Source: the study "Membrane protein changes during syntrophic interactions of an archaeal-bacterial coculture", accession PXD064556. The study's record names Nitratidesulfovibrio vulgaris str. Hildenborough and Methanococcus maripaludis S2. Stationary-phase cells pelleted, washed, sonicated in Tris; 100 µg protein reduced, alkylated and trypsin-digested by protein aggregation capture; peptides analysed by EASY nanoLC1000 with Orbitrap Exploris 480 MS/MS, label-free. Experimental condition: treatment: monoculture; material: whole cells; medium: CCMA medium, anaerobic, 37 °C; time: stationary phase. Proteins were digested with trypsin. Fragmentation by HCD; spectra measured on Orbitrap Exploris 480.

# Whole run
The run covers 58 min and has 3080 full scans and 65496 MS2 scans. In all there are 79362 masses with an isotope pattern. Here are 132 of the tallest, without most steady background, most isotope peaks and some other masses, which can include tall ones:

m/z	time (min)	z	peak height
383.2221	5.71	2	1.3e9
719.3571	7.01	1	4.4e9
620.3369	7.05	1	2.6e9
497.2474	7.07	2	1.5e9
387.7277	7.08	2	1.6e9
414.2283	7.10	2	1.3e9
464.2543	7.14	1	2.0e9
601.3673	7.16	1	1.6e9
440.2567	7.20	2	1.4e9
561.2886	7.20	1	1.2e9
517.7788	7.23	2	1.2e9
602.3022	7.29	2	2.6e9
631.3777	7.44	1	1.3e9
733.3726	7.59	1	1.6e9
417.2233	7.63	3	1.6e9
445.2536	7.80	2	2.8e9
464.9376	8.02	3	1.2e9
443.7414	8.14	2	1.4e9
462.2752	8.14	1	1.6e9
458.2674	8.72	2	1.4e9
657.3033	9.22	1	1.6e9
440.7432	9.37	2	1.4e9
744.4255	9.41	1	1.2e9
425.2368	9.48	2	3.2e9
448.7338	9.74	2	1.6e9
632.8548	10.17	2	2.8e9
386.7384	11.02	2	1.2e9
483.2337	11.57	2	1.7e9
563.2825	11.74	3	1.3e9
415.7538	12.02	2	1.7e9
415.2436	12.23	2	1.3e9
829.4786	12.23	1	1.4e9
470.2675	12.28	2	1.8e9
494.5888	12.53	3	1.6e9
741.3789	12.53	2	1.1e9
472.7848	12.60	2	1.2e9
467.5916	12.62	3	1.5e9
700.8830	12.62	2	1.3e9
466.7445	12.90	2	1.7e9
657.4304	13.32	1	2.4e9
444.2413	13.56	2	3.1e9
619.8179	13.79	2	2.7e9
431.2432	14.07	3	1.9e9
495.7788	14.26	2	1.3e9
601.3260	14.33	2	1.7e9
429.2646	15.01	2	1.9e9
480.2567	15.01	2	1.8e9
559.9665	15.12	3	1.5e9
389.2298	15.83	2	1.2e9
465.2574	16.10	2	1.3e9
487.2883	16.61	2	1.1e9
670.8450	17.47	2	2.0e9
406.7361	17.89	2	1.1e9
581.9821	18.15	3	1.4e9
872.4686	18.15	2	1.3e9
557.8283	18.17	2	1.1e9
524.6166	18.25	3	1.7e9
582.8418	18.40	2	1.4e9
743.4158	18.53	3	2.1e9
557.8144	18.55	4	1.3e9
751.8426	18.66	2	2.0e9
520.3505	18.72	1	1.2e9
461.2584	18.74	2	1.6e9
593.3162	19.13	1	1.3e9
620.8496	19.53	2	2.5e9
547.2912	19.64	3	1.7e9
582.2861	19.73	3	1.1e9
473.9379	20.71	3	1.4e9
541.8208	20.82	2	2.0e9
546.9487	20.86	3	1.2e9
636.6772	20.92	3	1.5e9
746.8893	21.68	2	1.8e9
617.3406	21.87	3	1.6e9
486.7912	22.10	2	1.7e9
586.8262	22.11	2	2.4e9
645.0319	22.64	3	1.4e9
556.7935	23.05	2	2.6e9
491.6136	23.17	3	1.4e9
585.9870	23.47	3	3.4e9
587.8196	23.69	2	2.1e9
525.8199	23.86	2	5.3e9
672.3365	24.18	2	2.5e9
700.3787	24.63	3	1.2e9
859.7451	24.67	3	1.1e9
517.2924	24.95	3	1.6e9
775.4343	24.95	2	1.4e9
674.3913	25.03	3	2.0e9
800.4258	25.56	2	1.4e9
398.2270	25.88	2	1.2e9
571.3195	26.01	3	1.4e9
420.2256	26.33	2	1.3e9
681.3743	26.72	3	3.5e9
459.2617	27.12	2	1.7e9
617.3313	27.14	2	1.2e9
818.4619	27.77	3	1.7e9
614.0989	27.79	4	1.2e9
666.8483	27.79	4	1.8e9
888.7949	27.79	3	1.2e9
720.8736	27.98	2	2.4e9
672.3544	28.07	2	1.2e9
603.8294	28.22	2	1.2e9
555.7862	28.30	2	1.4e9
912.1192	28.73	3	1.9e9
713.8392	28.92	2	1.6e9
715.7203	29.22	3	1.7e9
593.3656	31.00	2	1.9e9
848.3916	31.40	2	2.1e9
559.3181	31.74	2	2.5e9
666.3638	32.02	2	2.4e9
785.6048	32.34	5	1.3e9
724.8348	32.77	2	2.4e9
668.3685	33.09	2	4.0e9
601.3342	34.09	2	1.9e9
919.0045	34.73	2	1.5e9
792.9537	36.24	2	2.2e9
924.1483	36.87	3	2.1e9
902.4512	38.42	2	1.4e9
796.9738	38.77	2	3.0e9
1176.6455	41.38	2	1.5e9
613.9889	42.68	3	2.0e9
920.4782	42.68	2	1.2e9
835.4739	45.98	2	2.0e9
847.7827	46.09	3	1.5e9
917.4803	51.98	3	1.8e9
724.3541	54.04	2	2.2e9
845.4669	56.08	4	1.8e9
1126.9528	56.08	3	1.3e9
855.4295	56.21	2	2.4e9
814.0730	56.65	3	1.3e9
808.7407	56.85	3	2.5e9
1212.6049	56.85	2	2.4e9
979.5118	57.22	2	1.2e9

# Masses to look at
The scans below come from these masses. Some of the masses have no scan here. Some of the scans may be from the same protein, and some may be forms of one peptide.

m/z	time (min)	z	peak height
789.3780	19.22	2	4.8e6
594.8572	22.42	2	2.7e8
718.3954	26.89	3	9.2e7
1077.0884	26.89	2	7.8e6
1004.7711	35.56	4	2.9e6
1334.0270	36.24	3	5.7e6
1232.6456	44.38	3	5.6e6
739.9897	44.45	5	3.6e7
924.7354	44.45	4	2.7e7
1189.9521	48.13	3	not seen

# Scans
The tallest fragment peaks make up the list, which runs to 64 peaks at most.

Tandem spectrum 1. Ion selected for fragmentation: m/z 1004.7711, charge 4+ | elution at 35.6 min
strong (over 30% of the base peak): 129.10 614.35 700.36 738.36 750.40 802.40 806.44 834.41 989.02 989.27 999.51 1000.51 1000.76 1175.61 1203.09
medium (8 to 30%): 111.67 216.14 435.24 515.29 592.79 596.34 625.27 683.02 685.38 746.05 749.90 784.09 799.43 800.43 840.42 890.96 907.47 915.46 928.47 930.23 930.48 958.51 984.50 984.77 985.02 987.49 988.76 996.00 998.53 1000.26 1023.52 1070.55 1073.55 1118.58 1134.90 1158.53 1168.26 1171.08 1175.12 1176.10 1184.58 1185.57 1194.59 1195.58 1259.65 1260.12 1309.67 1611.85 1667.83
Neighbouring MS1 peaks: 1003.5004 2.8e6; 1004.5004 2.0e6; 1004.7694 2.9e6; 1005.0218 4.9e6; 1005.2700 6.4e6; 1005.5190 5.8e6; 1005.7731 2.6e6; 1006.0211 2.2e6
Interpreted peaks:
435.24	y3+ +LM[Oxidation]R
685.38	y5+ +HI
799.43	y6+ +N
928.47	y7+ +E
999.51	y8+ +A
1070.55	y9+ +A
1184.58	y10+ +N
592.79	y10++
1667.83	y15+
834.41	y15++
890.96	y16++ +I
1023.52	y18++ +HQ
1203.09	y21++ +PFD
802.40	y21+++
1259.65	y22++ +I
1134.90	y29+++
515.29	b5+
614.35	b6+ +V
800.43	b7+ +W
915.46	b8+ +D
1158.53	b10+ +NE
700.36	b12++ +KI
749.90	b13++ +V
1611.85	b14+ +I
806.44	b14++
1118.58	b19++
746.05	b19+++
1175.12	b20++ +I
1194.59	b32+++
1171.08	y21-CH4SO++
596.34	b6-H2O+
988.76	p-CH4SO++++
1000.26	p-H2O++++
1000.51	p-NH3++++
216.14	internal-SK
738.36	internal-PFDHQI
750.40	b13++ isotope
989.02	p-CH4SO++++ isotope
989.27	p-CH4SO++++ 2nd isotope
1000.76	p-NH3++++ isotope
1175.61	b20++ isotope
Assignment: EGISKVWDNEKIVIPFDHQIPADSINAAENHILM[Oxidation]R
Estimated confidence: 0.99
Protein: 3-isopropylmalate dehydratase large subunit (leuC, Q6LY44)

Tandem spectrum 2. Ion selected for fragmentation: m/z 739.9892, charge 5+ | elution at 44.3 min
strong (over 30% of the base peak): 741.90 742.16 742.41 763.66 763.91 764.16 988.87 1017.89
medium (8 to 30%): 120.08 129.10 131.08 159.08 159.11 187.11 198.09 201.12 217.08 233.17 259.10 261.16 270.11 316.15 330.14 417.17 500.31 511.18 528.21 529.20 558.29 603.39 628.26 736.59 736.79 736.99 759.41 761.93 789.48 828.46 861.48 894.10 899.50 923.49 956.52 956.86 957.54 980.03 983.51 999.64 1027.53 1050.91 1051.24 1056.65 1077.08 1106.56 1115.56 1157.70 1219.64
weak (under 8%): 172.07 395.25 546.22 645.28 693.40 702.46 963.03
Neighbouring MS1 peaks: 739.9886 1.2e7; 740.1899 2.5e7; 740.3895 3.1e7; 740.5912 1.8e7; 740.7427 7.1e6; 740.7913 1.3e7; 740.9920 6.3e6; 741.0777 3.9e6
Interpreted peaks:
603.39	y5+
702.46	y6+ +V
789.48	y7+ +S
395.25	y7++
999.64	y9+ +PL
500.31	y9++
1056.65	y10+ +G
1157.70	y11+ +T
693.40	y13++ +DI
761.93	y14++ +H
963.03	y18++
1027.53	y19++ +E
1077.08	y20++ +V
828.46	y23+++ +MAK
861.48	y24+++ +V
956.52	y27+++ +GDI
988.87	y28+++ +P
1017.89	y29+++ +S
1050.91	y30+++ +V
159.08	b2+ +AS
330.14	b4+ +GN
417.17	b5+ +S
546.22	b6+ +E
645.28	b7+ +V
129.10	y1-H2O+
198.09	b3-H2O+
528.21	b6-H2O+
529.20	b6-NH3+
628.26	b7-NH3+
131.08	a2+
736.59	p-NH3^5
259.10	internal-SGN
270.11	internal-PGD
316.15	internal-SEV
736.79	p-NH3^5 isotope
736.99	p-NH3^5 2nd isotope
956.86	y27+++ isotope
1051.24	y30+++ isotope
Assignment: ASGNSEVSPGDIVMAKVETAMVHDITGPLSVNTLKK
Estimated confidence: 0.99
Protein: 3-isopropylmalate dehydratase large subunit (leuC, Q6LY44)

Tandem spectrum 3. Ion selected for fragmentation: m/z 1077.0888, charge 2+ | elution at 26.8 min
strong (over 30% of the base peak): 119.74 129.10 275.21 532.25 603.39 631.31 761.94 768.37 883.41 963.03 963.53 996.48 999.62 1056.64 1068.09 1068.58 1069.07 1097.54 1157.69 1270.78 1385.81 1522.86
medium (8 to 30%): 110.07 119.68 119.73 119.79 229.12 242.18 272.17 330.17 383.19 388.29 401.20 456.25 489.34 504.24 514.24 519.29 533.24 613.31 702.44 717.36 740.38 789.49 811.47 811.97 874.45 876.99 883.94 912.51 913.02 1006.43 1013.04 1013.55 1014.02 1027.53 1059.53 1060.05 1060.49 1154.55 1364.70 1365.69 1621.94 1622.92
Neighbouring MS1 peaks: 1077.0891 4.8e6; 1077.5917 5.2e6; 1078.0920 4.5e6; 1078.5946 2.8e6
Against scan 2, this peptide measures about 1542.75 Da lighter. The peaks in common include scan 2's y5+, y7+, y9+, y10+, y11+, y14++ and y18++.
Interpreted peaks:
275.21	y2+ +KK
388.29	y3+ +L
489.34	y4+ +T
603.39	y5+ +N
789.49	y7+ +SV
999.62	y9+ +PL
1056.64	y10+ +G
1157.69	y11+ +T
1270.78	y12+ +I
1385.81	y13+ +D
1522.86	y14+ +H
761.94	y14++
1621.94	y15+ +V
811.47	y15++
876.99	y16++ +M
912.51	y17++ +A
963.03	y18++ +T
229.12	b2+ +VE
330.17	b3+ +T
401.20	b4+ +A
532.25	b5+ +M
631.31	b6+ +V
768.37	b7+ +H
883.41	b8+ +D
996.48	b9+ +I
1097.54	b10+ +T
1154.55	b11+ +G
1364.70	b13+ +PL
129.10	y1-H2O+
383.19	b4-H2O+
514.24	b5-H2O+
613.31	b6-H2O+
717.36	b14-H2O++
874.45	b17-H2O++
740.38	a7+
1068.09	p-H2O++
1068.58	p-NH3++
242.18	internal-LK
110.07	immonium H
811.97	y15++ isotope
913.02	y17++ isotope
963.53	y18++ isotope
Assignment: VETAMVHDITGPLSVNTLKK
Estimated confidence: 0.99
Protein: 3-isopropylmalate dehydratase large subunit (leuC, Q6LY44)

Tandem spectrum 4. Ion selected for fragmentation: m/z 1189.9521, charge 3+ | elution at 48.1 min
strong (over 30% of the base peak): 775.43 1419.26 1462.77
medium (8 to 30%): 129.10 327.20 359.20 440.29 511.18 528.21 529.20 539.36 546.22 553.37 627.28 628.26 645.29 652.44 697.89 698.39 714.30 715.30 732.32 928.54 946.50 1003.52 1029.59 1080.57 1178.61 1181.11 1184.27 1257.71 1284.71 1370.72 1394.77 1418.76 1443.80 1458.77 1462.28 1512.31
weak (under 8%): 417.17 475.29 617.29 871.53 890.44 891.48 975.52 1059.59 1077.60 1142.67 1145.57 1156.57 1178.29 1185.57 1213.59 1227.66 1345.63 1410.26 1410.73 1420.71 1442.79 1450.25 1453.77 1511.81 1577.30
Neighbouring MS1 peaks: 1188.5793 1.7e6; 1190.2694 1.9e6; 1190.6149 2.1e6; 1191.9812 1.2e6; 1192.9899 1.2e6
Relative to scan 2, the neutral mass is about 128.08 Da lighter. Shared peaks include that scan's b5+, b6+ and b7+. Moved by the same mass, divided by the ion's charge: scan 2's y14++ to 697.89 (y13++ here).
Interpreted peaks:
475.29	y4+
871.53	y8+
928.54	y9+ +G
1029.59	y10+ +T
1142.67	y11+ +I
1257.71	y12+ +D
1394.77	y13+ +H
697.89	y13++
1227.66	y23++
1418.76	y27++
1462.28	y28++ +S
1511.81	y29++ +V
417.17	b5+
546.22	b6+ +E
645.29	b7+ +V
732.32	b8+ +S
129.10	y1-H2O+
1410.26	y27-NH3++
1453.77	y28-NH3++
528.21	b6-H2O+
529.20	b6-NH3+
627.28	b7-H2O+
628.26	b7-NH3+
714.30	b8-H2O+
715.30	b8-NH3+
617.29	a7+
1184.27	p-NH3+++
698.39	y13++ isotope
Assignment: ASGNSEVSPGDIVMAKVETAMVHDITGPLSVNTLK
Estimated confidence: 0.90
Protein: 3-isopropylmalate dehydratase large subunit (leuC, Q6LY44)

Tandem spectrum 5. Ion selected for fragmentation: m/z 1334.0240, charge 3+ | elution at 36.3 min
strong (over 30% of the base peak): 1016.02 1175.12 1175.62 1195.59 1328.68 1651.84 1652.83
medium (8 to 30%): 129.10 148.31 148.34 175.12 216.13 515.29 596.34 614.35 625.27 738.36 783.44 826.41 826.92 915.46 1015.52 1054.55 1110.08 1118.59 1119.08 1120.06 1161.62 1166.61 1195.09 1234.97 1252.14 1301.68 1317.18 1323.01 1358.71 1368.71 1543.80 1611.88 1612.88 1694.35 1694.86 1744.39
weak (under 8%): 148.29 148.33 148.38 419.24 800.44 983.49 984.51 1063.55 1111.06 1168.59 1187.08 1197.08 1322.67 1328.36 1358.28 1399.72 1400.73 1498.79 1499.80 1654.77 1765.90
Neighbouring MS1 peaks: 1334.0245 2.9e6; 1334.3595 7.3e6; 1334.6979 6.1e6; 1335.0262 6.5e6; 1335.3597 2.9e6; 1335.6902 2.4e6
Relative to scan 1, this peptide measures about 16.01 Da lighter. The peaks in common include scan 1's b5+, b6+, b7+, b8+, b14+, b19++ and b20++. Moved by the same mass: that scan's y3+ to 419.24, y6+ to 783.44, y8+ to 983.49, y9+ to 1054.55, y10+ to 1168.59.
Interpreted peaks:
175.12	y1+ +R
419.24	y3+ +LM
783.44	y6+ +NHI
983.49	y8+ +AE
1054.55	y9+ +A
1168.59	y10+ +N
1368.71	y12+ +SI
1651.84	y15+ +PAD
826.41	y15++
1015.52	y18++ +HQI
1195.09	y21++ +PFD
515.29	b5+
614.35	b6+ +V
800.44	b7+ +W
915.46	b8+ +D
1399.72	b12+
1498.79	b13+ +V
1611.88	b14+ +I
1118.59	b19++
1175.12	b20++ +I
596.34	b6-H2O+
1110.08	b19-NH3++
1166.61	b20-NH3++
1328.36	p-NH3+++
625.27	internal-PFDHQ
738.36	internal-PFDHQI
826.92	y15++ isotope
1016.02	y18++ isotope
1119.08	b19++ isotope
1175.62	b20++ isotope
1195.59	y21++ isotope
1400.73	b12+ isotope
1499.80	b13+ isotope
1612.88	b14+ isotope
1652.83	y15+ isotope
Assignment: EGISKVWDNEKIVIPFDHQIPADSINAAENHILMR
Estimated confidence: 0.99
Protein: 3-isopropylmalate dehydratase large subunit (leuC, Q6LY44)

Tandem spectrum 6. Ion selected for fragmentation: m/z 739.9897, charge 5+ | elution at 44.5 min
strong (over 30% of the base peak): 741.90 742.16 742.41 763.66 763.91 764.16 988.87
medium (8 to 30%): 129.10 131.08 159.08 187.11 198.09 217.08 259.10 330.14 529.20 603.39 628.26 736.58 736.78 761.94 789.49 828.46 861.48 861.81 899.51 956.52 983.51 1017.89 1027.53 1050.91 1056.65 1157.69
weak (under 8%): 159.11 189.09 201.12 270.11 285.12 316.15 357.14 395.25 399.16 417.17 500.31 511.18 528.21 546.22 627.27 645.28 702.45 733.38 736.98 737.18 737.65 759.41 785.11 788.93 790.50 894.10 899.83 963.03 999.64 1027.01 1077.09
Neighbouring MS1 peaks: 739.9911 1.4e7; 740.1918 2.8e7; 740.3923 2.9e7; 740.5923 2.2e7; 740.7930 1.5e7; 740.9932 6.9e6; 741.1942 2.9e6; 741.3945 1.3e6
Same precursor as scan 2 and at about the same time. Recurring here: scan 2's y18++, y20++, y23+++, y24+++, y27+++, y28+++, y29+++ and y30+++.
Interpreted peaks:
603.39	y5+
702.45	y6+ +V
789.49	y7+ +S
395.25	y7++
500.31	y9++ +PL
1056.65	y10+ +G
1157.69	y11+ +T
761.94	y14++ +HDI
963.03	y18++
1077.09	y20++ +VE
828.46	y23+++ +MAK
861.48	y24+++ +V
956.52	y27+++ +GDI
988.87	y28+++ +P
1017.89	y29+++ +S
1050.91	y30+++ +V
159.08	b2+ +AS
330.14	b4+ +GN
417.17	b5+ +S
546.22	b6+ +E
645.28	b7+ +V
129.10	y1-H2O+
198.09	b3-H2O+
399.16	b5-H2O+
528.21	b6-H2O+
529.20	b6-NH3+
627.27	b7-H2O+
628.26	b7-NH3+
131.08	a2+
736.58	p-NH3^5
259.10	internal-SGN
270.11	internal-PGD
316.15	internal-SEV
357.14	internal-SPGD
736.78	p-NH3^5 isotope
736.98	p-NH3^5 2nd isotope
737.18	p-NH3^5 3rd isotope
861.81	y24+++ isotope
Assignment: ASGNSEVSPGDIVMAKVETAMVHDITGPLSVNTLKK
Estimated confidence: 0.99
Protein: 3-isopropylmalate dehydratase large subunit (leuC, Q6LY44)

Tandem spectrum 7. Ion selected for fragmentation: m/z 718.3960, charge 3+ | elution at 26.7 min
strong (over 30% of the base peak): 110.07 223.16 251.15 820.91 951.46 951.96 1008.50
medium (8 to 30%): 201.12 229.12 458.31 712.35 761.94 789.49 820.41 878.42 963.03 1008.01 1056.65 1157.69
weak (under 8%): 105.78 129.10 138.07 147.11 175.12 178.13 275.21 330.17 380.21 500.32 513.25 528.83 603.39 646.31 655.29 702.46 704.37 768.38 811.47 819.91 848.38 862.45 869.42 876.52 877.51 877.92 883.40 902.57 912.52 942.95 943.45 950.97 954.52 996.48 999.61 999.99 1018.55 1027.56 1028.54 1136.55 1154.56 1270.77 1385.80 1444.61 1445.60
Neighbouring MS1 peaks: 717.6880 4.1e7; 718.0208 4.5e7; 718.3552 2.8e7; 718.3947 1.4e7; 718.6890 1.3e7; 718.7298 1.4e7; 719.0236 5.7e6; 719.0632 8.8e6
The same neutral mass as scan 3, in a different charge state and at about the same time. Shared peaks include scan 3's y10+, y11+, y12+, y13+, y14++, y15++, y17++ and y18++.
Interpreted peaks:
147.11	y1+ +K
275.21	y2+ +K
603.39	y5+ +NTL
702.46	y6+ +V
789.49	y7+ +S
902.57	y8+ +L
500.32	y9++ +P
1056.65	y10+ +G
528.83	y10++
1157.69	y11+ +T
1270.77	y12+ +I
1385.80	y13+ +D
761.94	y14++ +H
811.47	y15++ +V
912.52	y17++ +AM
963.03	y18++ +T
1027.56	y19++ +E
229.12	b2+ +VE
330.17	b3+ +T
768.38	b7+
883.40	b8+ +D
996.48	b9+ +I
1154.56	b11+ +TG
129.10	y1-H2O+
954.52	y18-NH3++
1018.55	y19-H2O++
1136.55	b11-H2O+
201.12	a2+
110.07	immonium H
Assignment: VETAMVHDITGPLSVNTLKK
Estimated confidence: 0.99
Protein: 3-isopropylmalate dehydratase large subunit (leuC, Q6LY44)

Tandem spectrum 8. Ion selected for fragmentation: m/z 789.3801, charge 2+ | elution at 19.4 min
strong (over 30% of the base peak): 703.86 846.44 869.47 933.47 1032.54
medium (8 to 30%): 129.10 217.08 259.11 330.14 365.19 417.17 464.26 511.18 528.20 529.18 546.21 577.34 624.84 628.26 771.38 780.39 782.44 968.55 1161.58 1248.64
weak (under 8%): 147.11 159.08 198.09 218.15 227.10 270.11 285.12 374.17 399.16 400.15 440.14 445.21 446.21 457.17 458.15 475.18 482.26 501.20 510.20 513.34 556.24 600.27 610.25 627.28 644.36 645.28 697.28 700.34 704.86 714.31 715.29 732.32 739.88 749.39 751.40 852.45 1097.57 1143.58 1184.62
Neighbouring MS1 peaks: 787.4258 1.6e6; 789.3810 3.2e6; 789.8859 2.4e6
Relative to scan 4, this peptide measures about 1990.09 Da lighter. The peaks in common include that scan's b5+, b6+, b7+ and b8+.
Interpreted peaks:
147.11	y1+ +K
218.15	y2+ +A
365.19	y3+ +M[Oxidation]
464.26	y4+ +V
577.34	y5+ +I
749.39	y7+ +GD
846.44	y8+ +P
933.47	y9+ +S
1032.54	y10+ +V
1161.58	y11+ +E
159.08	b2+ +AS
330.14	b4+ +GN
417.17	b5+ +S
546.21	b6+ +E
645.28	b7+ +V
732.32	b8+ +S
129.10	y1-H2O+
513.34	y5-CH4SO+
782.44	y8-CH4SO+
869.47	y9-CH4SO+
968.55	y10-CH4SO+
1143.58	y11-H2O+
1184.62	y12-CH4SO+
198.09	b3-H2O+
399.16	b5-H2O+
400.15	b5-NH3+
528.20	b6-H2O+
529.18	b6-NH3+
627.28	b7-H2O+
628.26	b7-NH3+
714.31	b8-H2O+
715.29	b8-NH3+
217.08	internal-SE
259.11	internal-SGN
270.11	internal-PGD
482.26	internal-PGDIV
Assignment: ASGNSEVSPGDIVM[Oxidation]AK
Estimated confidence: 0.99
Protein: 3-isopropylmalate dehydratase large subunit (leuC, Q6LY44)

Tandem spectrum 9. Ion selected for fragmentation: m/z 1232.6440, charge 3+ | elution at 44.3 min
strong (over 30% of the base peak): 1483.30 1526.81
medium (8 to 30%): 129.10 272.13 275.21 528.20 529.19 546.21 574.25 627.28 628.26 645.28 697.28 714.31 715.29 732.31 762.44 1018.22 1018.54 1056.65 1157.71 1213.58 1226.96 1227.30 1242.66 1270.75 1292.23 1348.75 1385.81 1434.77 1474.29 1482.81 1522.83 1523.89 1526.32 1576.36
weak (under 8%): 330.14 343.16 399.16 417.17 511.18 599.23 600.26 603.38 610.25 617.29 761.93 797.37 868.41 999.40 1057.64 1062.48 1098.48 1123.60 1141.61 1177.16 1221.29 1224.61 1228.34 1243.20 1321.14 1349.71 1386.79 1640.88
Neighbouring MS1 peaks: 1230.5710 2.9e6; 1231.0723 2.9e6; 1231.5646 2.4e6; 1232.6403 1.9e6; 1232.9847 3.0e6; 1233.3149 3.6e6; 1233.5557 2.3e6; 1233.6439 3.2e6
Same neutral mass as scan 2, in a different charge state and at about the same time. Recurring here: scan 2's b4+, b5+, b6+, b7+, y5+, y10+, y11+ and y14++.
Interpreted peaks:
275.21	y2+ +KK
603.38	y5+ +NTL
1056.65	y10+
1157.71	y11+ +T
1270.75	y12+ +I
1385.81	y13+ +D
1522.83	y14+ +H
761.93	y14++
1482.81	y28++
1526.32	y29++ +S
330.14	b4+
417.17	b5+ +S
546.21	b6+ +E
645.28	b7+ +V
732.31	b8+ +S
1213.58	b13+
129.10	y1-H2O+
1018.54	y19-H2O++
1474.29	y28-NH3++
399.16	b5-H2O+
528.20	b6-H2O+
529.19	b6-NH3+
627.28	b7-H2O+
628.26	b7-NH3+
714.31	b8-H2O+
715.29	b8-NH3+
617.29	a7+
1226.96	p-NH3+++
1227.30	p-NH3+++ isotope
Assignment: ASGNSEVSPGDIVMAKVETAMVHDITGPLSVNTLKK
Estimated confidence: 0.90
Protein: 3-isopropylmalate dehydratase large subunit (leuC, Q6LY44)

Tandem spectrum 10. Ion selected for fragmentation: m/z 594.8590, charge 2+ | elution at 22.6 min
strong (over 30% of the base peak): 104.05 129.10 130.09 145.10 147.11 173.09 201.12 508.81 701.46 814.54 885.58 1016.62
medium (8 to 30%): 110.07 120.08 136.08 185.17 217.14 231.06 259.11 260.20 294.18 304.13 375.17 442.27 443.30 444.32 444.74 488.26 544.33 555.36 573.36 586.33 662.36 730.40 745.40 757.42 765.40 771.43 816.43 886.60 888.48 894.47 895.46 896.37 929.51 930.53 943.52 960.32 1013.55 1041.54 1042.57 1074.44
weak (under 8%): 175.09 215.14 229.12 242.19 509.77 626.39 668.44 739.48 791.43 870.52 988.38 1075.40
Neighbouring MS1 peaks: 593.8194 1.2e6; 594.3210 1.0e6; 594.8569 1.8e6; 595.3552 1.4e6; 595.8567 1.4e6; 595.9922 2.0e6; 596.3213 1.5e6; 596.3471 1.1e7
Interpreted peaks: none made
Assignment: unknown

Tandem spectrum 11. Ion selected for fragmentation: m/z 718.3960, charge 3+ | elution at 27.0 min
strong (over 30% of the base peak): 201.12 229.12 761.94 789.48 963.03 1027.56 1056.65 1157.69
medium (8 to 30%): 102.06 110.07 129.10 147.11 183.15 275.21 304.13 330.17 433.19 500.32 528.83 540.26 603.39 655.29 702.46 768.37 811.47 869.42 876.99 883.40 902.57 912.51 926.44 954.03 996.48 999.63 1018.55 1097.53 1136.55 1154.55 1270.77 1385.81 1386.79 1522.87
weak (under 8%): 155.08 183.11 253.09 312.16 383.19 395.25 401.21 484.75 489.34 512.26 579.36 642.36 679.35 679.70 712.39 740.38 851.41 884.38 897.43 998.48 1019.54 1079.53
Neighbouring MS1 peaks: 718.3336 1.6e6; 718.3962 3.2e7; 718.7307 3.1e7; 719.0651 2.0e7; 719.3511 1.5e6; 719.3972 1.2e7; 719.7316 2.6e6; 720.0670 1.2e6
Same precursor as scan 7 and at about the same time. Shared peaks include scan 7's y11+, y12+, y13+, y14++, y15++, y17++, y18++ and y19++.
Interpreted peaks:
147.11	y1+ +K
275.21	y2+ +K
489.34	y4+ +TL
603.39	y5+ +N
702.46	y6+ +V
789.48	y7+ +S
395.25	y7++
902.57	y8+ +L
999.63	y9+ +P
500.32	y9++
1056.65	y10+ +G
528.83	y10++
1157.69	y11+ +T
579.36	y11++
1270.77	y12+ +I
1385.81	y13+ +D
1522.87	y14+ +H
761.94	y14++
811.47	y15++ +V
876.99	y16++ +M
912.51	y17++ +A
963.03	y18++ +T
642.36	y18+++
1027.56	y19++ +E
229.12	b2+ +VE
330.17	b3+ +T
401.21	b4+ +A
768.37	b7+ +MVH
883.40	b8+ +D
996.48	b9+ +I
1097.53	b10+ +T
1154.55	b11+ +G
129.10	y1-H2O+
954.03	y18-H2O++
1018.55	y19-H2O++
312.16	b3-H2O+
383.19	b4-H2O+
433.19	b8-H2O++
1079.53	b10-H2O+
540.26	b10-H2O++
1136.55	b11-H2O+
201.12	a2+
740.38	a7+
712.39	p-H2O+++
155.08	internal-GP
253.09	internal-HD
304.13	internal-TAM
102.06	immonium E
110.07	immonium H
Assignment: VETAMVHDITGPLSVNTLKK
Estimated confidence: 0.99
Protein: 3-isopropylmalate dehydratase large subunit (leuC, Q6LY44)

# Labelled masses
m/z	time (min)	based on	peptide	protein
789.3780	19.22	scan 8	ASGNSEVSPGDIVM[Oxidation]AK	leuC
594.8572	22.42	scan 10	unlabelled	-
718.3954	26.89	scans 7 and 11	VETAMVHDITGPLSVNTLKK	leuC
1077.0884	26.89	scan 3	VETAMVHDITGPLSVNTLKK	leuC
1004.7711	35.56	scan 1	EGISKVWDNEKIVIPFDHQIPADSINAAENHILM[Oxidation]R	leuC
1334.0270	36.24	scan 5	EGISKVWDNEKIVIPFDHQIPADSINAAENHILMR	leuC
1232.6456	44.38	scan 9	ASGNSEVSPGDIVMAKVETAMVHDITGPLSVNTLKK	leuC
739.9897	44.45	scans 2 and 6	ASGNSEVSPGDIVMAKVETAMVHDITGPLSVNTLKK	leuC
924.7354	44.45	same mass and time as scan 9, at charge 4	ASGNSEVSPGDIVMAKVETAMVHDITGPLSVNTLKK	leuC
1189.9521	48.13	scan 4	ASGNSEVSPGDIVMAKVETAMVHDITGPLSVNTLK	leuC

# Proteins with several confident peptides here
- Scans 1, 2, 3, 4, 5, 6, 7, 8, 9 and 11: 5 peptides of 3-isopropylmalate dehydratase large subunit (leuC, Q6LY44). These scans cover residues 13-83 of its 424 residues.